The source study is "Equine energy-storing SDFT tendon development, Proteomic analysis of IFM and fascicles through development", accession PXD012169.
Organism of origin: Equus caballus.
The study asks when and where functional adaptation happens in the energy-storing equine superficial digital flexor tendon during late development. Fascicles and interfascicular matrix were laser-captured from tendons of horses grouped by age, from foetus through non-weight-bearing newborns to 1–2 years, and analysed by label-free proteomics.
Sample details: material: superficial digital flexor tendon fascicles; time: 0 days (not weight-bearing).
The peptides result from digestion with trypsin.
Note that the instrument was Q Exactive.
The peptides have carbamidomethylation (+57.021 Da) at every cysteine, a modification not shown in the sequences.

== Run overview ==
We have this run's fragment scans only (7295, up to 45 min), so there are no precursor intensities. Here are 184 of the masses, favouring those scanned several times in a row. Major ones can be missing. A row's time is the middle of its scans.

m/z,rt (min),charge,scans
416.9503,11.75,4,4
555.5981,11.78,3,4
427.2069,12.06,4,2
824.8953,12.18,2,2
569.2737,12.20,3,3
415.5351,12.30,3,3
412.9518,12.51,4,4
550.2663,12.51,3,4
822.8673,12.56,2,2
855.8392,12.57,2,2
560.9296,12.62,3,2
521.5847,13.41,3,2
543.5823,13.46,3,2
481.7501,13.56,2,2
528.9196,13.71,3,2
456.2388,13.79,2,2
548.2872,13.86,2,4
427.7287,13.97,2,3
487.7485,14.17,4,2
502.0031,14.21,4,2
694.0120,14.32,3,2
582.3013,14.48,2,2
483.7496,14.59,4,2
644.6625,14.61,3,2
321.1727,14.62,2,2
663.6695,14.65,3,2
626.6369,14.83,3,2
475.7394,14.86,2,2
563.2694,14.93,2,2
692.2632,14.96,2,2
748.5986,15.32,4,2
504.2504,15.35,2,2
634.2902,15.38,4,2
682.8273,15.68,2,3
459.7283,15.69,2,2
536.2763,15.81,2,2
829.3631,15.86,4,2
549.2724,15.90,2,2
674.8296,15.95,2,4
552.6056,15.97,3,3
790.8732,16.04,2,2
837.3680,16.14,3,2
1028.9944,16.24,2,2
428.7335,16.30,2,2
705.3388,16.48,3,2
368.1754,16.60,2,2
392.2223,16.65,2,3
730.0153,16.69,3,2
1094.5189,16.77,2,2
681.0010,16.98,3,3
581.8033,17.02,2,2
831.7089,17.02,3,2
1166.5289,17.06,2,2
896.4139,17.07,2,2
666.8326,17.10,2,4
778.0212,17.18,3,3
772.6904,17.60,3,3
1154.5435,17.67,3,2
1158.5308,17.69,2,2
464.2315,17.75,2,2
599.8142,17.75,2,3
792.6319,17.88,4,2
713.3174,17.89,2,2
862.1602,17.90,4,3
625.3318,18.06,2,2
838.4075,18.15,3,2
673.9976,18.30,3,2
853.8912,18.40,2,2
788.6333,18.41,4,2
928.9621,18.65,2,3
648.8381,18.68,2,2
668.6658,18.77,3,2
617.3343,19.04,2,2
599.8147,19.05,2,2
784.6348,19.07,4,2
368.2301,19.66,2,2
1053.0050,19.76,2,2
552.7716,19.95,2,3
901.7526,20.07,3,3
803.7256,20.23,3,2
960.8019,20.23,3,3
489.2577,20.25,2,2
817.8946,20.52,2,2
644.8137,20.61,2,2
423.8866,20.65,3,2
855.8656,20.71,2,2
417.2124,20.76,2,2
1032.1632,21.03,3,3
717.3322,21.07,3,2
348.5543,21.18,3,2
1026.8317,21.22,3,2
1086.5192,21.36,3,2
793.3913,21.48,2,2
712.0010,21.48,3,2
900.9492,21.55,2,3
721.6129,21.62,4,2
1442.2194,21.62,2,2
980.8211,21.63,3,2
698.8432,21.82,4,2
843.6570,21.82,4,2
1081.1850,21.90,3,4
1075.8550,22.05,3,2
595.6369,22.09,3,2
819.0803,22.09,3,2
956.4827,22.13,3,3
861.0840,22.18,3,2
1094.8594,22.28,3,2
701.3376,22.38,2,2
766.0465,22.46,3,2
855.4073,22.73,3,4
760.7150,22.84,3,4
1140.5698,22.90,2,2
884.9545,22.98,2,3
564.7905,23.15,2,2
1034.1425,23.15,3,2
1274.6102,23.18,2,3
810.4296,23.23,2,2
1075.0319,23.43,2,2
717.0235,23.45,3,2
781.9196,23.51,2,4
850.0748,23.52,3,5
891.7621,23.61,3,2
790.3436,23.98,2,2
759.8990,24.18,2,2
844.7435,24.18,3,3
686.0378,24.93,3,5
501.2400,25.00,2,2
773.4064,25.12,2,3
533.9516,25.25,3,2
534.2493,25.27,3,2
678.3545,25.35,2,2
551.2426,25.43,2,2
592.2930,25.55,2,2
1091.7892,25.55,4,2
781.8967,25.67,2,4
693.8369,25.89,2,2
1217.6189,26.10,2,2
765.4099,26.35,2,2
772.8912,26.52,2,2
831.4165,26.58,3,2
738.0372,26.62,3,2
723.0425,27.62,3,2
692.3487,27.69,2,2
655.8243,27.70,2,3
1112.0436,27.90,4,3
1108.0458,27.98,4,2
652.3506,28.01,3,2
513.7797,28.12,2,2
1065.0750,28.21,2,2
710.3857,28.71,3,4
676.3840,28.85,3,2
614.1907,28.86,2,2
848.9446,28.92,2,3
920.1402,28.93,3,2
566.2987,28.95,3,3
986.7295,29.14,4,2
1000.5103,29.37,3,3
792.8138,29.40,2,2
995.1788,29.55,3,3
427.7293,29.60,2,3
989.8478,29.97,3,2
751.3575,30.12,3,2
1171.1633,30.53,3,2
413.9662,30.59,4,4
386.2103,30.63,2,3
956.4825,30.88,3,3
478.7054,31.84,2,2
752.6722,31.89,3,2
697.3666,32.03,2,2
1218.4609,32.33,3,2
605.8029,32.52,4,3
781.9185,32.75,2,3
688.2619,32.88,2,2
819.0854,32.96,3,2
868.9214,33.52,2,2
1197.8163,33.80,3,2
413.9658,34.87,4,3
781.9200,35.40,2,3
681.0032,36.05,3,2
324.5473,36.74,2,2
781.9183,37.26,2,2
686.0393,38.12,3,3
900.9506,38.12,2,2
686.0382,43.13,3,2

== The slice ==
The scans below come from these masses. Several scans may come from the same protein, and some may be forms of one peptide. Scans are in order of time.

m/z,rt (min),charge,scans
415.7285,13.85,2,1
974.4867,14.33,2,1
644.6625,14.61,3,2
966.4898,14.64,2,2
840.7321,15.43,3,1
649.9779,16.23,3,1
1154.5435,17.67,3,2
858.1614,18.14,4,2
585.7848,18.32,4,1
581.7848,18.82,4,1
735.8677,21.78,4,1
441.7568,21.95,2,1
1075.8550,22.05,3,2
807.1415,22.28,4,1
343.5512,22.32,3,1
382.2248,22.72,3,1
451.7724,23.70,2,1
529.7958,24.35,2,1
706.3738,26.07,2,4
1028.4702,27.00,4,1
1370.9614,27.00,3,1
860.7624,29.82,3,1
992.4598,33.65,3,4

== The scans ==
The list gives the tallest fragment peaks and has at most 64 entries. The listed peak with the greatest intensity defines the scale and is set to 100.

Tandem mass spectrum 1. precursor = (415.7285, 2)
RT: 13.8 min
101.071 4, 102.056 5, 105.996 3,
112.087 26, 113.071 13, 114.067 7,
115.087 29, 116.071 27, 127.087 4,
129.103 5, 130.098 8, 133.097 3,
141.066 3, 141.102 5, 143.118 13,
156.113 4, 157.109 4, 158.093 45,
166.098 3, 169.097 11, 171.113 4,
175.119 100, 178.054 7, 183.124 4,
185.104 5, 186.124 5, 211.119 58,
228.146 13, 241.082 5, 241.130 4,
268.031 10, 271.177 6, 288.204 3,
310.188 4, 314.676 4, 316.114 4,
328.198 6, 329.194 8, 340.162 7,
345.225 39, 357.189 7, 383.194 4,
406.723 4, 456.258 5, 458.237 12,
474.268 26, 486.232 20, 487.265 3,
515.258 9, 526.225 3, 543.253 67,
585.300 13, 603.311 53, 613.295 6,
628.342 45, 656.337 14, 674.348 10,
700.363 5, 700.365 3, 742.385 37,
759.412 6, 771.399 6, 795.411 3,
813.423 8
Peptide: AREEGIR
ID confidence: probable, 90%
Fragment matches: 175.12 y1, 543.25 b5, 211.12 b2-NH3, 603.31 y5, 628.34 a6, 158.09 y1-NH3, 345.23 y3, 742.39 y6-NH3, 474.27 y4, 112.09 immonium R-NH3, 486.23 b4, 656.34 b6, 228.15 b2, 143.12 internal GI-CO, 585.30 y5-H2O, 458.24 a4, 515.26 a5, 329.19 a3, 357.19 b3, 340.16 b3-NH3, 759.41 y6, 328.20 y3-NH3, 271.18 y2-NH3, 102.06 immonium E, 456.26 y4-H2O, 406.72 p-H2O^2+, 171.11 internal GI, 316.11 internal EEG, 157.11 y1-H2O, 288.20 y2, 526.23 b5-NH3

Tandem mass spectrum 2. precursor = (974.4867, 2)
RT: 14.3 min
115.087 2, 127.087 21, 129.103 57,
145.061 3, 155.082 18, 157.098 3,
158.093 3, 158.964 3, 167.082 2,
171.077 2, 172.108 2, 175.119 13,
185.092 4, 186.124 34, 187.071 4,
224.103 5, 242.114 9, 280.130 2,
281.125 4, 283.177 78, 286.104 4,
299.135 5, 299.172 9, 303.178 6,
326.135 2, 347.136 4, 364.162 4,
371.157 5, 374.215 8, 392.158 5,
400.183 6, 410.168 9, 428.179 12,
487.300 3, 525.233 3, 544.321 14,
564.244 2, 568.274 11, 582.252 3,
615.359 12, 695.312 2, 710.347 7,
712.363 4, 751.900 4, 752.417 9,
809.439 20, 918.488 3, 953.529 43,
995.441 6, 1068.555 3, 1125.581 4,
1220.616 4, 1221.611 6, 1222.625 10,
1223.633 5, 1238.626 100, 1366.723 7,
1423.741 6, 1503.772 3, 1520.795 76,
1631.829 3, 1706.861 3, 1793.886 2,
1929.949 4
Peptide: no confident match

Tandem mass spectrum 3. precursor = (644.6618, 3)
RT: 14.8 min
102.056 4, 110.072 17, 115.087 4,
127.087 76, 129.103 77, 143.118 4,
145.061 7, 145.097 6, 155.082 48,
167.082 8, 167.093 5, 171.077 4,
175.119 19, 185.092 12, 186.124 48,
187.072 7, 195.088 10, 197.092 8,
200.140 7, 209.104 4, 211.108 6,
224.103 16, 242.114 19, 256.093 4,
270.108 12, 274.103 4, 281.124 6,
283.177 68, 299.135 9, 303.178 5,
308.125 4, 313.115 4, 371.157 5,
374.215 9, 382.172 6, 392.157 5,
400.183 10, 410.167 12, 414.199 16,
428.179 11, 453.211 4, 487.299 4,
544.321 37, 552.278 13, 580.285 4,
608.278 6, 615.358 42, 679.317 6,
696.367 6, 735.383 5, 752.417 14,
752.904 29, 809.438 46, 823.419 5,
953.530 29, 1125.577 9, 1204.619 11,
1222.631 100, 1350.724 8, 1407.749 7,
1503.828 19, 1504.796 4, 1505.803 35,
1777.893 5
Peptide: no confident match

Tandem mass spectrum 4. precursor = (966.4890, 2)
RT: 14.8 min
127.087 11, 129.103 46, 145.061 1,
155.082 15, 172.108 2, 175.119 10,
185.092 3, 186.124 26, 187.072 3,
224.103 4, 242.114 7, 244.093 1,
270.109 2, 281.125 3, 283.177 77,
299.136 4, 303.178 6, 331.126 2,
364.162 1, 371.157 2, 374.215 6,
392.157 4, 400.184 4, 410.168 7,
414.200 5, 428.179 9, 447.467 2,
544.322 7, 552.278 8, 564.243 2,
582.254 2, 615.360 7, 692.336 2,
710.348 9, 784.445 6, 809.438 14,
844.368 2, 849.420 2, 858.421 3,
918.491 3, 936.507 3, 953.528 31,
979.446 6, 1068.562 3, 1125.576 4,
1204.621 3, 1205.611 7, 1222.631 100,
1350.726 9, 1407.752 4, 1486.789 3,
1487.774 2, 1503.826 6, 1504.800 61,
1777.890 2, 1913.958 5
Peptide: unidentified

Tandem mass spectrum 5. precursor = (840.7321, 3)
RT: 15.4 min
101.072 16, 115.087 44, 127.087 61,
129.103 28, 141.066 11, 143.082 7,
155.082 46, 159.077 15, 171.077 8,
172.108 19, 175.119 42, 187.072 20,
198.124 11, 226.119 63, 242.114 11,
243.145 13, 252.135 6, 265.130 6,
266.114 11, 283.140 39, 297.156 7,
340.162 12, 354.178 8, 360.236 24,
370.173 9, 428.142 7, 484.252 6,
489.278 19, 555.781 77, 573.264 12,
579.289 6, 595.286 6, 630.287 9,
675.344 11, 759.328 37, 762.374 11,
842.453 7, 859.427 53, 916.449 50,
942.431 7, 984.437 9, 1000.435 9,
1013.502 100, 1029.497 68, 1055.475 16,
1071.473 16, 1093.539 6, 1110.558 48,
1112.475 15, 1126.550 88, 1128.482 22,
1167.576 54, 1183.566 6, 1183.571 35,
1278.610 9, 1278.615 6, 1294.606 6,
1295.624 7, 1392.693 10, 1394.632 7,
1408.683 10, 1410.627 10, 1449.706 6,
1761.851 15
Peptide: GESGNKGEP[+15.9949]GAAGPQGPPGPSGEEGKR
ID confidence: favoured, 70%
Fragment matches: 1013.50 y10, 555.78 y11^2+, 1029.50 y22-H2O^2+, 226.12 internal PQ, 127.09 internal GP-CO, 1167.58 y12, 859.43 y8, 916.45 y9, 1110.56 y11, 155.08 internal GP, 115.09 internal AA-CO, 175.12 y1, 283.14 internal GPQ, 759.33 b8, 360.24 y3, 187.07 b2, 489.28 y4, 172.11 y3-NH3^2+, 1071.47 b12, 101.07 immonium Q, 159.08 a2, 1761.85 y19, 243.15 internal NK, 340.16 internal GPQG, 573.26 b6, 762.37 y7, 198.12 internal PQ-CO, 242.11 internal P[+15.9949]GA, 675.34 y6, 1392.69 y14, 1410.63 b16, 1000.44 b11, 1278.61 y13-NH3, 630.29 b7, 370.17 internal P[+15.9949]GAAG, 171.08 internal P[+15.9949]G, 354.18 internal AGPQ, 1295.62 y13, 297.16 internal AAGP, 143.08 internal AA, 428.14 b5-NH3, 1093.54 y11-NH3, 252.14 internal GPP, 1449.71 y15

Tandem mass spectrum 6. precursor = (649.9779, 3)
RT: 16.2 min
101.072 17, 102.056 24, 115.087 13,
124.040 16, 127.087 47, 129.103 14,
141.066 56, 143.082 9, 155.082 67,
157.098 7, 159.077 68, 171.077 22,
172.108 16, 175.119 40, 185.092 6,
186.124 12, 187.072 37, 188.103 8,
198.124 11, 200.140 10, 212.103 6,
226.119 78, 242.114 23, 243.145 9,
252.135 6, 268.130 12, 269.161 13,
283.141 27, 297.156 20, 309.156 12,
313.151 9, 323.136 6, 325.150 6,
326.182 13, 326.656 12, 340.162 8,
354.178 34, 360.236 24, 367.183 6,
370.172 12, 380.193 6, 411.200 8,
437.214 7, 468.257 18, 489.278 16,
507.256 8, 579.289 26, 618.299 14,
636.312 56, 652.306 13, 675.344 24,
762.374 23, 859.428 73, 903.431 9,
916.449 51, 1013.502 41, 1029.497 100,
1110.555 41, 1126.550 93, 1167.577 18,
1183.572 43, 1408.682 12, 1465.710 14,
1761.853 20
Peptide: GEPGAAGPQGPP[+15.9949]GPSGEEGKR
ID confidence: outside chance, 35%
Other possibilities: GEPGAAGPQGP[+15.9949]PGPSGEEGKR, outside chance, 15%; GEPGAAGP[+15.9949]QGPPGPSGEEGKR, outside chance, 10%; GEP[+15.9949]GAAGPQGPPGPSGEEGKR, outside chance, 10%
Fragment matches (best match): 1029.50 y10, 1126.55 y11, 226.12 internal PQ, 859.43 y8, 159.08 a2, 155.08 internal PG, 916.45 y9, 127.09 internal PG-CO, 1183.57 y12, 175.12 y1, 187.07 b2, 354.18 internal AGPQ, 283.14 internal GPQ, 102.06 immonium E, 675.34 y6, 360.24 y3, 762.37 y7, 242.11 internal GPS, 171.08 internal P[+15.9949]G, 297.16 internal PGAA, 1761.85 y19, 101.07 immonium Q, 489.28 y4, 172.11 y3-NH3^2+, 1465.71 y15, 115.09 internal AA-CO, 186.12 internal GK, 268.13 internal GPP[+15.9949], 1408.68 y14, 198.12 internal PQ-CO, 143.08 internal AA, 340.16 internal GPQG, 157.10 internal PS-CO, 325.15 internal GPP[+15.9949]G, 380.19 internal PQGP, 323.14 b4-H2O, 185.09 internal PS

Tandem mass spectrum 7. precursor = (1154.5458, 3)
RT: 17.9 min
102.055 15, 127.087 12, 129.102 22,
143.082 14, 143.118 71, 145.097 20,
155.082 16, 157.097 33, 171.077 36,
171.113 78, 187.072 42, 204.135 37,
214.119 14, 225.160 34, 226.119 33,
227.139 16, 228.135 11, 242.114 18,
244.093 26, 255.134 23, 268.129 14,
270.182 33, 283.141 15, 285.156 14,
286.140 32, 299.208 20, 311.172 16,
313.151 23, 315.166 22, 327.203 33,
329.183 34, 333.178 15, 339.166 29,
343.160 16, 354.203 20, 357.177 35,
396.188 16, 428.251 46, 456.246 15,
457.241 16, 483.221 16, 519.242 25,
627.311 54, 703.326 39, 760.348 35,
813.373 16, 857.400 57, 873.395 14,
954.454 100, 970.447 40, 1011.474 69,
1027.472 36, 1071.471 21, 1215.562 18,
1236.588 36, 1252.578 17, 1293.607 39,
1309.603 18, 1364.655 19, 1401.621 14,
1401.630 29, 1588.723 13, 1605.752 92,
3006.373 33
Peptide: unknown

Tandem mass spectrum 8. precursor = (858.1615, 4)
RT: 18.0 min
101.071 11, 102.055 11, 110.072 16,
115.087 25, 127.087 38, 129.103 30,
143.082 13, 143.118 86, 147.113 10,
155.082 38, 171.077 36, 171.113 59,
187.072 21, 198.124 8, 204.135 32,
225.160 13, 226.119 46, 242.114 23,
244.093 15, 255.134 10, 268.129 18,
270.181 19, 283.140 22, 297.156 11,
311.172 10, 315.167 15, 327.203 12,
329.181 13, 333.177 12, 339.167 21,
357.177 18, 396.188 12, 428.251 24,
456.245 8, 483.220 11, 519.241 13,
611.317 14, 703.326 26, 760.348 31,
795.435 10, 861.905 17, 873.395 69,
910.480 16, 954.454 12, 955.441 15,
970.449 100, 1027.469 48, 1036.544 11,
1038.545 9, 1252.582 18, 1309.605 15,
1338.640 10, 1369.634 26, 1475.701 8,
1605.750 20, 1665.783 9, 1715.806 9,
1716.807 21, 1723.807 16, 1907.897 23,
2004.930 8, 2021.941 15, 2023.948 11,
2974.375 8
Peptide: no confident match

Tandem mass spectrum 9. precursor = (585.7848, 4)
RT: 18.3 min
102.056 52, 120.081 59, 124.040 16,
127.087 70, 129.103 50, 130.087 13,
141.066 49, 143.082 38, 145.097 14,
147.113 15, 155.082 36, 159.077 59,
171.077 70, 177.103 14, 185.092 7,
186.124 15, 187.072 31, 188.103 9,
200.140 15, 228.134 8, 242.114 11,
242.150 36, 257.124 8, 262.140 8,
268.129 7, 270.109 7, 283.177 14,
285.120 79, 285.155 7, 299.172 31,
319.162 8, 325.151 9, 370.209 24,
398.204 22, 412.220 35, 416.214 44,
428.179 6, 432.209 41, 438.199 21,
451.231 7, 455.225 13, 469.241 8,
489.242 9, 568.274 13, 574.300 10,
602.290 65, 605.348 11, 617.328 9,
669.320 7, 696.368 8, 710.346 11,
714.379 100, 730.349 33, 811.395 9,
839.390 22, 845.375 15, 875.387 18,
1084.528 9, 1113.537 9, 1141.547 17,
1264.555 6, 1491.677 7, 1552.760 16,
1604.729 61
Peptide: GEP[+15.9949]GNIGFP[+15.9949]GP[+15.9949]KGPSGEP[+15.9949]GKPGDK
ID confidence: outside chance, 15%
Other possibilities: GEP[+15.9949]GNIGFP[+15.9949]GP[+15.9949]KGPSGEPGKP[+15.9949]GDK, outside chance, 10%
Fragment matches (best match): 714.38 y7, 285.12 internal P[+15.9949]GN, 602.29 internal P[+15.9949]GNIGF, 159.08 a2, 120.08 immonium F, 102.06 immonium E, 129.10 y1-H2O, 416.21 y4, 412.22 internal P[+15.9949]GP[+15.9949]K, 299.17 internal GP[+15.9949]K, 187.07 b2, 370.21 internal KGPS, 398.20 y4-H2O, 1141.55 y12, 1552.76 y16, 147.11 y1, 283.18 internal KGP, 568.27 internal P[+15.9949]GKPGD, 455.23 internal P[+15.9949]GNIG, 130.09 y1-NH3, 242.11 internal GPS, 1084.53 y11, 469.24 internal P[+15.9949]GP[+15.9949]KG, 262.14 y2, 696.37 y7-H2O, 319.16 y3, 270.11 internal PGD, 285.16 internal GNI

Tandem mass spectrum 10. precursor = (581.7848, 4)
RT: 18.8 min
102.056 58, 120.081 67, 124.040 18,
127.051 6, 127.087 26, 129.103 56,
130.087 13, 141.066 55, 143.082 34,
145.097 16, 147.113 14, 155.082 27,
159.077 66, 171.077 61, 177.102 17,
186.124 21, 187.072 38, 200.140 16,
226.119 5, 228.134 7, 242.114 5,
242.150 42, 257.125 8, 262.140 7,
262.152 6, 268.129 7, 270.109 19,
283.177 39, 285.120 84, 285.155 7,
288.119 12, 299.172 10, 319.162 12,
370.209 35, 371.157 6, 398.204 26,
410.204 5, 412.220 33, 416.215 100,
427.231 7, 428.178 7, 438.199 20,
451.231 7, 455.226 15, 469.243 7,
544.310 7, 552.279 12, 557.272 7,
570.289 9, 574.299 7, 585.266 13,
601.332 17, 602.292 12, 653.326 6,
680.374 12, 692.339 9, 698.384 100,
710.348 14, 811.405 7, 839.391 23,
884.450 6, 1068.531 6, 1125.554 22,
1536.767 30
Peptide: GEP[+15.9949]GNIGFP[+15.9949]GP[+15.9949]KGPSGEPGKPGDK
ID confidence: favoured, 65%
Fragment matches: 416.22 y4, 698.38 y7, 285.12 internal P[+15.9949]GN, 120.08 immonium F, 159.08 a2, 102.06 immonium E, 129.10 y1-H2O, 283.18 internal KGP, 187.07 b2, 370.21 internal KGPS, 412.22 internal P[+15.9949]GP[+15.9949]K, 1536.77 y16, 398.20 y4-H2O, 1125.55 y12, 270.11 internal PGD, 601.33 y6, 455.23 internal P[+15.9949]GNIG, 147.11 y1, 130.09 y1-NH3, 319.16 y3, 680.37 y7-H2O, 552.28 internal PGKPGD, 602.29 internal P[+15.9949]GNIGF, 299.17 internal GP[+15.9949]K, 262.14 y2, 469.24 internal P[+15.9949]GP[+15.9949]KG, 285.16 internal GNI, 544.31 y5, 371.16 internal PSGE, 884.45 y9, 1068.53 y11, 242.11 internal GPS

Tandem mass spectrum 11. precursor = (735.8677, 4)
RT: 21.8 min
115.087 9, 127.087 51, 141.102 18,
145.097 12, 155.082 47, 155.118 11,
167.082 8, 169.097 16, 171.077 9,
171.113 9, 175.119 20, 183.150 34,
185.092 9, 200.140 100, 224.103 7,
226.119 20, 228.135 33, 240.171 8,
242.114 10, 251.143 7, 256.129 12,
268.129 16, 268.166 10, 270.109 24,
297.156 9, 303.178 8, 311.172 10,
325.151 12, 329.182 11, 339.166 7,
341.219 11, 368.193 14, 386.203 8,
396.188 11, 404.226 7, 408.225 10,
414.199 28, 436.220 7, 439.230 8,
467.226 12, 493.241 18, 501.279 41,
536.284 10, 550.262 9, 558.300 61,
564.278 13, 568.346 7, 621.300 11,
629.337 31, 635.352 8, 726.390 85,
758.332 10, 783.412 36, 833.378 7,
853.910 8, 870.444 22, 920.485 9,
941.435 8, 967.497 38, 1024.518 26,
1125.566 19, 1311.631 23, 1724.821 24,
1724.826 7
Peptide: unknown

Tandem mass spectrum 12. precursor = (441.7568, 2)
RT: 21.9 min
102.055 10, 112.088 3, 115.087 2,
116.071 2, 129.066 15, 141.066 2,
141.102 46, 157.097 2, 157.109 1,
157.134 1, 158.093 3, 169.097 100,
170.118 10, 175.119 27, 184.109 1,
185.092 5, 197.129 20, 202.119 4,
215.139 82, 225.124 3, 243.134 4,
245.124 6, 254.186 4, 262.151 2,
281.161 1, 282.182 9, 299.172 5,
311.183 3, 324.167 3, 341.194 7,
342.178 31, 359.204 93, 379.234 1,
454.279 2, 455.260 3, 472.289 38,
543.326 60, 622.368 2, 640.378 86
Peptide: EIPAIPSR
ID confidence: secure, 99%
Fragment matches: 169.10 internal PA, 359.20 y3, 640.38 y6, 215.14 a2, 543.33 y5, 141.10 internal PA-CO, 472.29 y4, 342.18 y3-NH3, 175.12 y1, 102.06 a1, 282.18 internal IPA, 341.19 y3-H2O, 245.12 y2-NH3, 185.09 internal PS, 243.13 b2, 158.09 y1-NH3, 225.12 b2-H2O, 455.26 y4-NH3, 112.09 immonium R-NH3, 262.15 y2, 622.37 y6-H2O, 157.10 internal PS-CO, 454.28 y4-H2O, 157.11 y1-H2O, 379.23 internal PAIP

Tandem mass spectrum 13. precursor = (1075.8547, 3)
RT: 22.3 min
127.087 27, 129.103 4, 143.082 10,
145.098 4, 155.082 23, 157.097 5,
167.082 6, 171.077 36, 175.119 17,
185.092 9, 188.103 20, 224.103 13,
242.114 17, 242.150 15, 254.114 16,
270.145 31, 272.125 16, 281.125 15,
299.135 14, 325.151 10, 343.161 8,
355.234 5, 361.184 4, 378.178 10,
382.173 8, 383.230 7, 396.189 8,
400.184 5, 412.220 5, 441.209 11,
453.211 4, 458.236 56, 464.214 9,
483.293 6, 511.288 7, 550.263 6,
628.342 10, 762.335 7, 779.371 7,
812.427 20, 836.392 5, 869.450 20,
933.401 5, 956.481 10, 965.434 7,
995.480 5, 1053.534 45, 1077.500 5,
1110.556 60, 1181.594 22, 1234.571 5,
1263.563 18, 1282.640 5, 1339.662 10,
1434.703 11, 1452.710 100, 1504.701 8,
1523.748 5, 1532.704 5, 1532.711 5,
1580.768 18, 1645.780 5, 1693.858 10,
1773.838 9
Peptide: GPSGPP[+15.9949]GPDGNKGEP[+15.9949]GVLGAP[+15.9949]GTAGPSGPSGLPGER
ID confidence: outside chance, 30%
Other possibilities: GPSGPPGP[+15.9949]DGNKGEP[+15.9949]GVLGAP[+15.9949]GTAGPSGPSGLPGER, outside chance, 20%
Fragment matches (best match): 1452.71 y16, 1110.56 y12, 458.24 y4, 1053.53 y11, 171.08 internal P[+15.9949]G, 270.15 internal P[+15.9949]GV, 127.09 a2, 155.08 b2, 1181.59 y13, 812.43 y8, 869.45 y9, 1580.77 y18, 1263.56 b14, 175.12 y1, 242.11 b3, 272.13 internal P[+15.9949]GT, 254.11 internal P[+15.9949]GT-H2O, 281.13 b4-H2O, 242.15 internal LGA, 299.14 b4, 224.10 b3-H2O, 1434.70 y16-H2O, 441.21 y4-NH3, 1339.66 y15, 143.08 internal P[+15.9949]G-CO, 378.18 b5-H2O, 628.34 y6, 1693.86 y19, 325.15 internal GPP[+15.9949]G, 956.48 y10, 185.09 internal PS, 1773.84 b20, 396.19 b5, 343.16 internal AP[+15.9949]GT, 1504.70 a17, 383.23 internal P[+15.9949]GVL, 511.29 internal P[+15.9949]GVLGA, 167.08 internal PS-H2O, 400.18 internal P[+15.9949]GTAG, 157.10 internal GV, 1282.64 y14, 1645.78 b18, 995.48 y33^3+, 1523.75 y17, 1077.50 b12, 1532.70 b17, 361.18 y3, 129.10 internal GV-CO

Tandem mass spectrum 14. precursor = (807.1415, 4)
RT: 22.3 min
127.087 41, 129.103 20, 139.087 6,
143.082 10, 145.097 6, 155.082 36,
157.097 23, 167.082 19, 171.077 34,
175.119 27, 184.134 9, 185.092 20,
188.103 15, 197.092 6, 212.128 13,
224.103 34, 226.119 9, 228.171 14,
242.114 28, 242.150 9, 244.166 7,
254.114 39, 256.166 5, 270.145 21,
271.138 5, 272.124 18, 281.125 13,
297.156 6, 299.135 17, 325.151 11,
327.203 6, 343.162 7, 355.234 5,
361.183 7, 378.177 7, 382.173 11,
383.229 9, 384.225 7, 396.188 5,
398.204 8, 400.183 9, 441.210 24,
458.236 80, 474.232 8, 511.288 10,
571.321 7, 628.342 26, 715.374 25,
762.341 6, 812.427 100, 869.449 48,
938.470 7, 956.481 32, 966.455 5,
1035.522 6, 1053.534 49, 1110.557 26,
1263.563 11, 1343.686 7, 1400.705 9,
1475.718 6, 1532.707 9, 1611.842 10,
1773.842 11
Peptide: GPSGPP[+15.9949]GPDGNKGEP[+15.9949]GVLGAP[+15.9949]GTAGPSGPSGLPGER
ID confidence: favoured, 65%
Fragment matches: 812.43 y8, 458.24 y4, 1053.53 y11, 869.45 y9, 127.09 a2, 254.11 internal P[+15.9949]GT-H2O, 155.08 b2, 171.08 internal P[+15.9949]G, 224.10 b3-H2O, 956.48 y10, 242.11 b3, 175.12 y1, 628.34 y6, 1110.56 y12, 715.37 y7, 441.21 y4-NH3, 157.10 internal GV, 270.15 internal P[+15.9949]GV, 185.09 internal PS, 129.10 internal GV-CO, 167.08 internal PS-H2O, 272.12 internal P[+15.9949]GT, 299.14 b4, 281.13 b4-H2O, 1773.84 b20, 1263.56 b14, 325.15 internal GPP[+15.9949]G, 511.29 internal P[+15.9949]GVLGA, 143.08 internal P[+15.9949]G-CO, 242.15 internal LGA, 400.18 internal P[+15.9949]GTAG, 226.12 internal AGP, 383.23 internal P[+15.9949]GVL, 1532.71 b17, 398.20 y8-NH3^2+, 378.18 b5-H2O, 571.32 y5, 361.18 y3, 343.16 internal AP[+15.9949]GT, 938.47 y10-H2O, 1035.52 y11-H2O, 327.20 internal GVLG, 396.19 b5, 271.14 a4

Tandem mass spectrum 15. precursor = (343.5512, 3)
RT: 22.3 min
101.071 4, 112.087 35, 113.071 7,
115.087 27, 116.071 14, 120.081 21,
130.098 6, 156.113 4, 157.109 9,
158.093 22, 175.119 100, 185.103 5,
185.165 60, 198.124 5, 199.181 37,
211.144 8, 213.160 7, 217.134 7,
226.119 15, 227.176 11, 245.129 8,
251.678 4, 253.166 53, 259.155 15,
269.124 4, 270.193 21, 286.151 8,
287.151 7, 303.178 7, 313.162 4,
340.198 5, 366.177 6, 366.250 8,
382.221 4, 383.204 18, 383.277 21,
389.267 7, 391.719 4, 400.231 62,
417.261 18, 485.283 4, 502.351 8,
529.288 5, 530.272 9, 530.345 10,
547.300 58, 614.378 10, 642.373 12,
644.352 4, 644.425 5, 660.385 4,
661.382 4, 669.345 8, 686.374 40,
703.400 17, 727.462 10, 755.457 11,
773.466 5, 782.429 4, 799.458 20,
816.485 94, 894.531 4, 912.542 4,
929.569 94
Peptide: VLLRFPQR
ID confidence: secure, 99%
Fragment matches: 175.12 y1, 816.49 y6, 929.57 y7, 400.23 y3, 185.17 a2, 547.30 y4, 686.37 y5-NH3, 199.18 internal LL-CO, 112.09 immonium R-NH3, 158.09 y1-NH3, 383.28 internal LLR, 120.08 immonium F, 270.19 internal LR, 799.46 y6-NH3, 383.20 y3-NH3, 417.26 internal LRF, 703.40 y5, 226.12 internal PQ, 227.18 internal LL, 530.35 internal LLRF, 157.11 y1-H2O, 530.27 y4-NH3, 286.15 y2-NH3, 245.13 internal FP, 217.13 internal FP-CO, 303.18 y2, 213.16 b2, 529.29 y4-H2O, 198.12 internal PQ-CO, 382.22 y3-H2O, 101.07 immonium Q, 912.54 y7-NH3

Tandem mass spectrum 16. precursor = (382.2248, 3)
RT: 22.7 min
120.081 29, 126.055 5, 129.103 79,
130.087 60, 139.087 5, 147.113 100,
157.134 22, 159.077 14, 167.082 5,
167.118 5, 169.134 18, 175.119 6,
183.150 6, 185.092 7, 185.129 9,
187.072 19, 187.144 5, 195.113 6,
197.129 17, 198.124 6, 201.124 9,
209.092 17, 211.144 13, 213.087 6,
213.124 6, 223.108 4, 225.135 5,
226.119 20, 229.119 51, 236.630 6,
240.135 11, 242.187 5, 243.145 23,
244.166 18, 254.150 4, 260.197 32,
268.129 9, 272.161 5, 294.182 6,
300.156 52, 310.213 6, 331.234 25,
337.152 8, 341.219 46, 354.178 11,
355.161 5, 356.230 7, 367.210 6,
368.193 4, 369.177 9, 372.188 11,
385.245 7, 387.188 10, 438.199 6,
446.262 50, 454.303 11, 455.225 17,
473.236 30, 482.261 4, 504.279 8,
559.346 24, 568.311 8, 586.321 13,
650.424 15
Peptide: NKETLLDAIK
ID confidence: secure, 99%
Fragment matches: 147.11 y1, 129.10 y1-H2O, 130.09 y1-NH3, 300.16 internal LDA, 229.12 internal LD, 446.26 y4, 260.20 y2, 473.24 b4, 331.23 y3, 559.35 y5, 243.15 b2, 157.13 internal AI-CO, 226.12 b2-NH3, 187.07 internal DA, 455.23 b4-H2O, 159.08 internal DA-CO, 586.32 b5, 372.19 b3, 354.18 b3-H2O, 201.12 internal LD-CO, 185.13 internal AI, 568.31 b5-H2O, 225.14 b2-H2O, 355.16 b3-NH3, 242.19 y2-H2O

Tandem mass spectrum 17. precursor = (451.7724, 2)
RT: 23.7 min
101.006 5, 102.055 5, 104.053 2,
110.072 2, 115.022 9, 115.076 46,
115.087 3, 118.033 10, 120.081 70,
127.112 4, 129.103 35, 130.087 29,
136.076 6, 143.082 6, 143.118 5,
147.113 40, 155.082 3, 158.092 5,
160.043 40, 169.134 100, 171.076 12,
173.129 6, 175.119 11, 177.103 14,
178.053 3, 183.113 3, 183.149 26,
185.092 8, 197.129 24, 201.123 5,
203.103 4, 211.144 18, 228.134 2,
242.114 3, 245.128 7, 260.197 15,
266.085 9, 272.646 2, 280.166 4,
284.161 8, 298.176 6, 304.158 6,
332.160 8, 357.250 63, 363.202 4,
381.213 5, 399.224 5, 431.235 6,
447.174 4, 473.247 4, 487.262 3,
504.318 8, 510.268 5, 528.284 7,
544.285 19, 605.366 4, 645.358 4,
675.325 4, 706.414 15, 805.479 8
Peptide: PVTTFPLK
ID confidence: secure, 99%
Fragment matches: 169.13 a2, 120.08 immonium F, 357.25 y3, 147.11 y1, 129.10 y1-H2O, 130.09 y1-NH3, 183.15 internal PL-CO, 197.13 b2, 211.14 internal PL, 706.41 y6, 260.20 y2, 504.32 y4, 805.48 y7, 185.09 internal TT-H2O, 245.13 internal FP, 528.28 b5-H2O, 173.13 internal VT-CO, 298.18 b3, 201.12 internal VT, 381.21 b4-H2O, 399.22 b4, 280.17 b3-H2O, 203.10 internal TT, 605.37 y5, 183.11 internal VT-H2O

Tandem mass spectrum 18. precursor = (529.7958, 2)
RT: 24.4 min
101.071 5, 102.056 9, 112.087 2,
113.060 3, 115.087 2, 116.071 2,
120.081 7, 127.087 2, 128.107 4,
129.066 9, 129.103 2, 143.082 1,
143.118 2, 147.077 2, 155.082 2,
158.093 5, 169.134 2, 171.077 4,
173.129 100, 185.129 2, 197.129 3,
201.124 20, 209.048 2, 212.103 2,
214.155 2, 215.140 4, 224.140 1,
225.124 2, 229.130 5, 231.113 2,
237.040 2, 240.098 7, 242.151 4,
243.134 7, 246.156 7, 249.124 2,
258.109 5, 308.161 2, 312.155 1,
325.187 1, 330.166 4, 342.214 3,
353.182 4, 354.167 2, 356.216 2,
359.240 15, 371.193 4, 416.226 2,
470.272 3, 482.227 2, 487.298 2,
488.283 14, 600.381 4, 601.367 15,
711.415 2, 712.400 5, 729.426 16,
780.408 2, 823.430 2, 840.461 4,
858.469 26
Peptide: SLEQLQ[+0.9840]LAR
ID confidence: secure, 98%
Fragment matches: 173.13 a2, 858.47 y7, 201.12 b2, 729.43 y6, 359.24 y3, 601.37 y5, 488.28 y4, 102.06 immonium E, 240.10 internal EQ-H2O, 246.16 y2, 243.13 internal LE, 158.09 y1-NH3, 712.40 y6-NH3, 229.13 y2-NH3, 101.07 immonium Q, 258.11 internal EQ, 840.46 y7-H2O, 353.18 internal LEQ-H2O, 215.14 internal LE-CO, 371.19 internal LEQ, 330.17 b3, 242.15 internal QL, 342.21 y3-NH3, 470.27 y4-H2O, 112.09 immonium R-NH3, 356.22 internal LQ[+0.9840]L, 214.16 internal QL-CO, 225.12 internal LE-H2O, 185.13 internal LA, 312.16 b3-H2O

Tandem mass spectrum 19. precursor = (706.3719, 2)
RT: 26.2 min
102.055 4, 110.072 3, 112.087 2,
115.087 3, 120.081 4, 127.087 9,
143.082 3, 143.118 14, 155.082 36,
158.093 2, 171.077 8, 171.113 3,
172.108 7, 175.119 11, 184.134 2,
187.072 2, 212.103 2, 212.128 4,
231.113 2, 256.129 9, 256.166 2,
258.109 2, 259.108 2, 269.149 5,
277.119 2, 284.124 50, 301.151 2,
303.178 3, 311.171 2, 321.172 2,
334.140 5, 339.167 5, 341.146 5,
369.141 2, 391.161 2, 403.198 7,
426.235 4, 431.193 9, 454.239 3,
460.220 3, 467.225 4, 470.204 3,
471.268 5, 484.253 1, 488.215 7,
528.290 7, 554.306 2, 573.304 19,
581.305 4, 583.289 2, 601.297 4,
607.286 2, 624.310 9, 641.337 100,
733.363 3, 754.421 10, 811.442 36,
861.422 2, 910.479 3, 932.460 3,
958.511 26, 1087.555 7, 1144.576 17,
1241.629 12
Peptide: GLPGEFGLP[+15.9949]GPAGAR
ID confidence: probable, 90%
Fragment matches: 641.34 y7, 284.12 internal PGE, 155.08 internal PG, 811.44 y9, 958.51 y10, 573.30 a6, 1144.58 y12, 143.12 a2, 1241.63 y13, 175.12 y1, 754.42 y8, 624.31 y7-NH3, 127.09 internal PG-CO, 431.19 internal PGEF, 171.08 internal P[+15.9949]G, 1087.56 y11, 488.22 internal PGEFG, 528.29 y6, 334.14 internal GEF, 339.17 internal P[+15.9949]GPA, 471.27 y5, 120.08 immonium F, 601.30 b6, 102.06 immonium E, 467.23 internal P[+15.9949]GPAGA, 143.08 internal P[+15.9949]G-CO, 303.18 y3, 171.11 b2, 454.24 y5-NH3, 277.12 internal EF, 321.17 y7^2+, 158.09 y1-NH3, 187.07 internal GE, 583.29 b6-H2O, 112.09 immonium R-NH3, 391.16 internal GEFG, 259.11 internal EF-H2O

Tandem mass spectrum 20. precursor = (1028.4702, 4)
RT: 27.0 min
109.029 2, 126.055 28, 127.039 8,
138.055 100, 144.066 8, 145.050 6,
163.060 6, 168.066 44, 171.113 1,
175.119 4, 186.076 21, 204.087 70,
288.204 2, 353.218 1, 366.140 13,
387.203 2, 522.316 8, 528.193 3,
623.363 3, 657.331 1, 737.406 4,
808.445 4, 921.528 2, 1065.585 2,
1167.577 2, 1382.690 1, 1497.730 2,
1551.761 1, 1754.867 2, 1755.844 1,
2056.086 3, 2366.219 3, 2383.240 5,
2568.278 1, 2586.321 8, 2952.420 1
Peptide: LGLSFNSISAVDNGSLANTPHLR plus an N-glycan near 1728 Da; its composition is open
ID confidence: probable, 90%
Fragment matches: 138.06 HexNAc fragment, 204.09 HexNAc, 168.07 HexNAc-2H2O, 186.08 HexNAc-H2O, 366.14 HexHexNAc, 144.07 HexNAc fragment, 522.32 y4, 2586.32 Y1, 2383.24 Y0, 808.45 y7, 175.12 y1, 737.41 y6, 528.19 Hex2HexNAc, 623.36 y5, 1065.59 y10, 921.53 y8, 288.20 y2, 353.22 b4-H2O, 171.11 b2

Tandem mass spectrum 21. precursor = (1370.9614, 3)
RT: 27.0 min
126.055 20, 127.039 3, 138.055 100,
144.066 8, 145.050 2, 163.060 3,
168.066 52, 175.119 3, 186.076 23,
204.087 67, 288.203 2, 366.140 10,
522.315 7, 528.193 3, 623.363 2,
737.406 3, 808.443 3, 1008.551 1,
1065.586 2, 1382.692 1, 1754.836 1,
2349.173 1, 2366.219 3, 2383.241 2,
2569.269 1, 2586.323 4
Peptide: LGLSFNSISAVDNGSLANTPHLR carrying about 1728 Da of N-glycan of unsettled composition
ID confidence: probable, 90%
Fragment matches: 138.06 HexNAc fragment, 204.09 HexNAc, 168.07 HexNAc-2H2O, 186.08 HexNAc-H2O, 366.14 HexHexNAc, 144.07 HexNAc fragment, 522.32 y4, 2586.32 Y1, 528.19 Hex2HexNAc, 175.12 y1, 808.44 y7, 737.41 y6, 623.36 y5, 2383.24 Y0, 288.20 y2, 1065.59 y10, 1008.55 y9

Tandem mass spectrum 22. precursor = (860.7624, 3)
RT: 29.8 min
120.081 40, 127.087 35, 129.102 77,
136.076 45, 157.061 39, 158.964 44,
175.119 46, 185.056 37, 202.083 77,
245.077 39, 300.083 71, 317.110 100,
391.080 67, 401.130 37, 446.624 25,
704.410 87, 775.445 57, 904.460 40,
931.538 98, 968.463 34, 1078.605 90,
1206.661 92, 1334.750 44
Peptide: SNDEVDDSAAELKQFGVAPFTIAR
ID confidence: probable, 90%
Fragment matches: 317.11 b3, 931.54 y9, 1206.66 y11, 1078.61 y10, 704.41 y6, 202.08 b2, 300.08 b3-NH3, 775.45 y7, 175.12 y1, 1334.75 y12, 120.08 immonium F, 245.08 internal DE, 185.06 b2-NH3

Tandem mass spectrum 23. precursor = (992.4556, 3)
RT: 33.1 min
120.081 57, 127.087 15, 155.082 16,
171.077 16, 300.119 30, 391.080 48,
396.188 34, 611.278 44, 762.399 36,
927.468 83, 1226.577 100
Peptide: GPP[+15.9949]GASGAP[+15.9949]GPQGFQGPAGEP[+15.9949]GEP[+15.9949]GQTGPAGAR
ID confidence: outside chance, 30%
Fragment matches: 1226.58 y13, 927.47 y10, 120.08 immonium F, 611.28 b8, 396.19 b5, 300.12 internal GEP[+15.9949], 155.08 b2, 171.08 internal P[+15.9949]G, 127.09 a2

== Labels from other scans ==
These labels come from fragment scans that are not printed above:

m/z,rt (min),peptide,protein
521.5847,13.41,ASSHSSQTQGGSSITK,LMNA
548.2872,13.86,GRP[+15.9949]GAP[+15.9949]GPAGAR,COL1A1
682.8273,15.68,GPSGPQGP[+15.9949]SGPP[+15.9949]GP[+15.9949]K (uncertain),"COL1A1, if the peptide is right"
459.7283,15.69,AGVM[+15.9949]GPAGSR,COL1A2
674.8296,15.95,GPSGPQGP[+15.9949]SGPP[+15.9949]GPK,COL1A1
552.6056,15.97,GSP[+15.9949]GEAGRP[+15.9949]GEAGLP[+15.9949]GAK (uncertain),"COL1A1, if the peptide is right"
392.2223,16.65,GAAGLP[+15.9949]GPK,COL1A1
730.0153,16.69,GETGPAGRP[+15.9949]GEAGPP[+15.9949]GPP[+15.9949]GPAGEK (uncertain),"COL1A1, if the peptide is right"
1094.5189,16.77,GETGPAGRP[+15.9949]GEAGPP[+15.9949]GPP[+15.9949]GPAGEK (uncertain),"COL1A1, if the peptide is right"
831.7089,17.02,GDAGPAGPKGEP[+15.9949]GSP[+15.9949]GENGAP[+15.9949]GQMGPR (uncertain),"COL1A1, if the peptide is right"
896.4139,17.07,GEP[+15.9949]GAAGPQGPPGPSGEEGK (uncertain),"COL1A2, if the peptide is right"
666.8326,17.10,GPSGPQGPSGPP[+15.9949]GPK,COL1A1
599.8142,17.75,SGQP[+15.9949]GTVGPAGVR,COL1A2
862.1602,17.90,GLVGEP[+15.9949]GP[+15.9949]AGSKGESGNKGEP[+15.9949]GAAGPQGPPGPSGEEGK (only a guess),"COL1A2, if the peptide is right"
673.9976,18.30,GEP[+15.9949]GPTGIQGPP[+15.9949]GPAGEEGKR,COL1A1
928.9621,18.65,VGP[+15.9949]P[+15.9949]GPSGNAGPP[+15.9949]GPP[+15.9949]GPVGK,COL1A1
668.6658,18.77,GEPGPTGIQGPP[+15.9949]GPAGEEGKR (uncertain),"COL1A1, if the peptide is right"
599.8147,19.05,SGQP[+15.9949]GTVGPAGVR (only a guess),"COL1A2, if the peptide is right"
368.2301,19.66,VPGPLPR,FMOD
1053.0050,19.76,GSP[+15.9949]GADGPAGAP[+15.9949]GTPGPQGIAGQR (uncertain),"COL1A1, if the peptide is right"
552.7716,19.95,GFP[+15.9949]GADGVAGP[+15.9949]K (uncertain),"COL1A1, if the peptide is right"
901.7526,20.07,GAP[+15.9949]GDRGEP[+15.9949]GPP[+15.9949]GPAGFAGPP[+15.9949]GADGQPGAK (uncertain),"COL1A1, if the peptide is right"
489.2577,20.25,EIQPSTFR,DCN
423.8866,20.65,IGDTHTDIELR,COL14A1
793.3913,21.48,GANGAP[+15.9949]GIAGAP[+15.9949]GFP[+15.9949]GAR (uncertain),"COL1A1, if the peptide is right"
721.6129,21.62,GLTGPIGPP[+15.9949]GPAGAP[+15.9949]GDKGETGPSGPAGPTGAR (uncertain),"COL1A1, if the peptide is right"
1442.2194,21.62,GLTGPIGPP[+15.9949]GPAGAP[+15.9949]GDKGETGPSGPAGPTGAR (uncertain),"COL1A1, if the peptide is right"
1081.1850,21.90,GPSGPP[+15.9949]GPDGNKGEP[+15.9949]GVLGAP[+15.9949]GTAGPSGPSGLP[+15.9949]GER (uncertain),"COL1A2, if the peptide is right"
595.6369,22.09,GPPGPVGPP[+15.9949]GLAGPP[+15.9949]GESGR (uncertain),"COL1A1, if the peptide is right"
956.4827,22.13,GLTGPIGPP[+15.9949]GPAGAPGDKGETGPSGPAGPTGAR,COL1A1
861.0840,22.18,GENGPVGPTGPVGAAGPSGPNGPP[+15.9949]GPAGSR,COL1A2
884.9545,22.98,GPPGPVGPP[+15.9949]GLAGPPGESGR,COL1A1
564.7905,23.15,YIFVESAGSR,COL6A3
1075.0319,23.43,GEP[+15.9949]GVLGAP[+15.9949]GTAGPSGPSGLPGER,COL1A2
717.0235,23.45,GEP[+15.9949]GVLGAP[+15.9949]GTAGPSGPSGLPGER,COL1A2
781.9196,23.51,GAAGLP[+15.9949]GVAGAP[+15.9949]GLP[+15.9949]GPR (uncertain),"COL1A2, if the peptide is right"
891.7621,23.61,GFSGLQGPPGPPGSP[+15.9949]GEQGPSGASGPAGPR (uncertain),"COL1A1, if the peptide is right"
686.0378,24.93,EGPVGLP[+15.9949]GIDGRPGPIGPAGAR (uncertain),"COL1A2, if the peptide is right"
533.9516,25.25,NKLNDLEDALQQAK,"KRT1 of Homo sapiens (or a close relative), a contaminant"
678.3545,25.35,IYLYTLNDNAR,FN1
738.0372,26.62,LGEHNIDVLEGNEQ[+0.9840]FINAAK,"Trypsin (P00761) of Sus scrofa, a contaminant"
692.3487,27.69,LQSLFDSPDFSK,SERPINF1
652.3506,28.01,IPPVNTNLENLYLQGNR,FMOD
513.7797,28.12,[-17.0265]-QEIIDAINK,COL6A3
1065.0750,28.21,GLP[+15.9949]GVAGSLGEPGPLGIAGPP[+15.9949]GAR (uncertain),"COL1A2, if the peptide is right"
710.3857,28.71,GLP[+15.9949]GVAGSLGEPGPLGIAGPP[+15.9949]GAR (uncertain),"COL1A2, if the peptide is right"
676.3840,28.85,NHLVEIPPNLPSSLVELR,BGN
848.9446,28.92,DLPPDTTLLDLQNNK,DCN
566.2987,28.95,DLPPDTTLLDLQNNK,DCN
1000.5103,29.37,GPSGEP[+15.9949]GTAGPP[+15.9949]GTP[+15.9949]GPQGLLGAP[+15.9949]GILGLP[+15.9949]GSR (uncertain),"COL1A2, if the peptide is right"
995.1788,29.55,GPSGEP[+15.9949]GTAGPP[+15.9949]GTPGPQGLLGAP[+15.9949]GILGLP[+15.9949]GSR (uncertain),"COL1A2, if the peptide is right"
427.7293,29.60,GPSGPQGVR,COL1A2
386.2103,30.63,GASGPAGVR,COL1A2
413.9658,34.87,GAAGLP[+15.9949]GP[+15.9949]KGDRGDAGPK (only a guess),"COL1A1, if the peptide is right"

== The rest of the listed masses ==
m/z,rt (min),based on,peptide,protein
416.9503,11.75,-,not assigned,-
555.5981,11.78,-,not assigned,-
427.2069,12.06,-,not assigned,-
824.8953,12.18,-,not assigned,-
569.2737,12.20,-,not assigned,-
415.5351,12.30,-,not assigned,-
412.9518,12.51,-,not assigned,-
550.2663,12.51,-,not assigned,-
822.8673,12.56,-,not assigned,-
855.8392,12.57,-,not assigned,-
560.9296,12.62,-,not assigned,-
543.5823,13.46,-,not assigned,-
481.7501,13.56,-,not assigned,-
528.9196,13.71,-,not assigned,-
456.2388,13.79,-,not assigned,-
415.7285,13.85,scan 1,AREEGIR,-
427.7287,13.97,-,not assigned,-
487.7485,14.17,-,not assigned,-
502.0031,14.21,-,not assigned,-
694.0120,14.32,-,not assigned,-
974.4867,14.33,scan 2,not assigned,-
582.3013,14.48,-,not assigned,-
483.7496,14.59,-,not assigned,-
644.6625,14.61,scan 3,not assigned,-
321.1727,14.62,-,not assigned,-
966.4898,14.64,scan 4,not assigned,-
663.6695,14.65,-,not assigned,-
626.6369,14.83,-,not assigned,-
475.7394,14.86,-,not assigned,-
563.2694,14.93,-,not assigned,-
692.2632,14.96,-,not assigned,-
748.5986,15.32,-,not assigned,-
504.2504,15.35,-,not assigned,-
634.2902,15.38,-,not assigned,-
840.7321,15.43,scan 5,GESGNKGEP[+15.9949]GAAGPQGPPGPSGEEGKR (uncertain),"COL1A2, if the peptide is right"
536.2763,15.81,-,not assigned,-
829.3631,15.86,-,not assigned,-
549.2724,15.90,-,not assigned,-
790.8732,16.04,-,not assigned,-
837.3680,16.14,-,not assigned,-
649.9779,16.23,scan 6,GEPGAAGPQGPP[+15.9949]GPSGEEGKR (only a guess),"COL1A2, if the peptide is right"
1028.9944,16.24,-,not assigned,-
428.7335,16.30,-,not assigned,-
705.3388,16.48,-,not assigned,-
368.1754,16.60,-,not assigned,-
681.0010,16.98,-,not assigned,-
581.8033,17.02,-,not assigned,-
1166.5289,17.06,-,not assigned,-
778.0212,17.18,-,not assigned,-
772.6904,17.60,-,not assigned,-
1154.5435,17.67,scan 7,not assigned,-
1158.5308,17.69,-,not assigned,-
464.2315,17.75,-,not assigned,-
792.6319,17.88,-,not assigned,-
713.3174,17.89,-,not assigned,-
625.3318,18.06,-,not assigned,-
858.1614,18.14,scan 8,not assigned,-
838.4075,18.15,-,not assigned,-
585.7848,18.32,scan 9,GEP[+15.9949]GNIGFP[+15.9949]GP[+15.9949]KGPSGEP[+15.9949]GKPGDK (only a guess),"COL1A2, if the peptide is right"
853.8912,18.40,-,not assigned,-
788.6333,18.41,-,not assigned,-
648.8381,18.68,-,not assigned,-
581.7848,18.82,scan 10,GEP[+15.9949]GNIGFP[+15.9949]GP[+15.9949]KGPSGEPGKPGDK (uncertain),"COL1A2, if the peptide is right"
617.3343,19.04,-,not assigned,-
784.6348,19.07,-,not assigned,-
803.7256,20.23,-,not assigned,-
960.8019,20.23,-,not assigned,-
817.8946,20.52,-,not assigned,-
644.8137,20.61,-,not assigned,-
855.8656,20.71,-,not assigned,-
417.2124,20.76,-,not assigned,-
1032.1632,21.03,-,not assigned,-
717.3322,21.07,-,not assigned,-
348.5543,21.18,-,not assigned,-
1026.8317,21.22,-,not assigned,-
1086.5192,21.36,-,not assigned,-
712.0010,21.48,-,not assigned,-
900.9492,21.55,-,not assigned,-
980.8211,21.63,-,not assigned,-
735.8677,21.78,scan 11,not assigned,-
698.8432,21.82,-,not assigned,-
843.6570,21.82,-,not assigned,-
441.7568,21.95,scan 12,EIPAIPSR,KERA
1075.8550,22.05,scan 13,GPSGPP[+15.9949]GPDGNKGEP[+15.9949]GVLGAP[+15.9949]GTAGPSGPSGLPGER (only a guess),"COL1A2, if the peptide is right"
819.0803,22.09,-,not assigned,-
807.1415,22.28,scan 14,GPSGPP[+15.9949]GPDGNKGEP[+15.9949]GVLGAP[+15.9949]GTAGPSGPSGLPGER (uncertain),"COL1A2, if the peptide is right"
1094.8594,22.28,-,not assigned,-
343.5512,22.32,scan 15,VLLRFPQR,LOX
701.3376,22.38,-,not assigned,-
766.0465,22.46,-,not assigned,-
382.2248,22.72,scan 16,NKETLLDAIK,COL14A1
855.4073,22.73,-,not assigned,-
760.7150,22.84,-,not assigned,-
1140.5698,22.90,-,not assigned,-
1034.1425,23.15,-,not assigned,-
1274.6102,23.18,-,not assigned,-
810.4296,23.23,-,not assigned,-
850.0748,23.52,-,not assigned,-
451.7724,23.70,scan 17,PVTTFPLK,COL14A1
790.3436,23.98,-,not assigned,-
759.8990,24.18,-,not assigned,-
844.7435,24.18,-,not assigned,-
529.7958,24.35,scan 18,SLEQLQ[+0.9840]LAR,KERA
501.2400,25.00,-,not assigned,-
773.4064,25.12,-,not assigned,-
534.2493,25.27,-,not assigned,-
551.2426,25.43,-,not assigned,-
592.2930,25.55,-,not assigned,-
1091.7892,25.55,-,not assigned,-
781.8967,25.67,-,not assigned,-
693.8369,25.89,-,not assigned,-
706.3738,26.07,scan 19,GLPGEFGLP[+15.9949]GPAGAR,COL1A2
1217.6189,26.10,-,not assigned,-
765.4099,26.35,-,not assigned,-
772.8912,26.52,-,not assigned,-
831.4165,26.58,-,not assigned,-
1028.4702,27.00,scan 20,LGLSFNSISAVDNGSLANTPHLR plus an N-glycan near 1728 Da; its composition is open,DCN
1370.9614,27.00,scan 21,LGLSFNSISAVDNGSLANTPHLR plus an N-glycan near 1728 Da; its composition is open,DCN
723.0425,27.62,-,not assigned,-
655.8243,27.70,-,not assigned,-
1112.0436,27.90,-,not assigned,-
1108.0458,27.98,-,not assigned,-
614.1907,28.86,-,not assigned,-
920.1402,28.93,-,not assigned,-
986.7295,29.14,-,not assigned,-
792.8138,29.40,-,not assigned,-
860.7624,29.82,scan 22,SNDEVDDSAAELKQFGVAPFTIAR,COL6A3
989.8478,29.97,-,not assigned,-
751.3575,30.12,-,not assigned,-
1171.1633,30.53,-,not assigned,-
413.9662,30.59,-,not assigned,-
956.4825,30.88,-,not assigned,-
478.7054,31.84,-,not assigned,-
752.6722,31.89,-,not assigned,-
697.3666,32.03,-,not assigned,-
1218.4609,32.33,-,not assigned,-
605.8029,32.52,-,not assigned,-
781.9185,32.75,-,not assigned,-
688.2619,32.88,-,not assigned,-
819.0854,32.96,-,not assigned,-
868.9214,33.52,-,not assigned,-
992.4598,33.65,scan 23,GPP[+15.9949]GASGAP[+15.9949]GPQGFQGPAGEP[+15.9949]GEP[+15.9949]GQTGPAGAR (only a guess),"COL1A2, if the peptide is right"
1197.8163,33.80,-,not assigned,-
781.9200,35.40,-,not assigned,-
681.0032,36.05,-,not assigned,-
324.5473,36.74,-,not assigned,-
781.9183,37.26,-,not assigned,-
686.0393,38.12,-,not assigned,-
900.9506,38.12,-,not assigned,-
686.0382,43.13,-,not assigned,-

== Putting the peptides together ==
- Scans 12 and 18: 2 peptides of Keratocan (KERA, A0A3Q2H3R3). These scans cover residues 102-109 and 180-188 of its 389 residues.
- Scans 16 and 17: 2 peptides of Collagen alpha-1(XIV) chain (COL14A1, A0A9L0RD15). These scans cover residues 584-591 and 1092-1101 of its 1796 residues.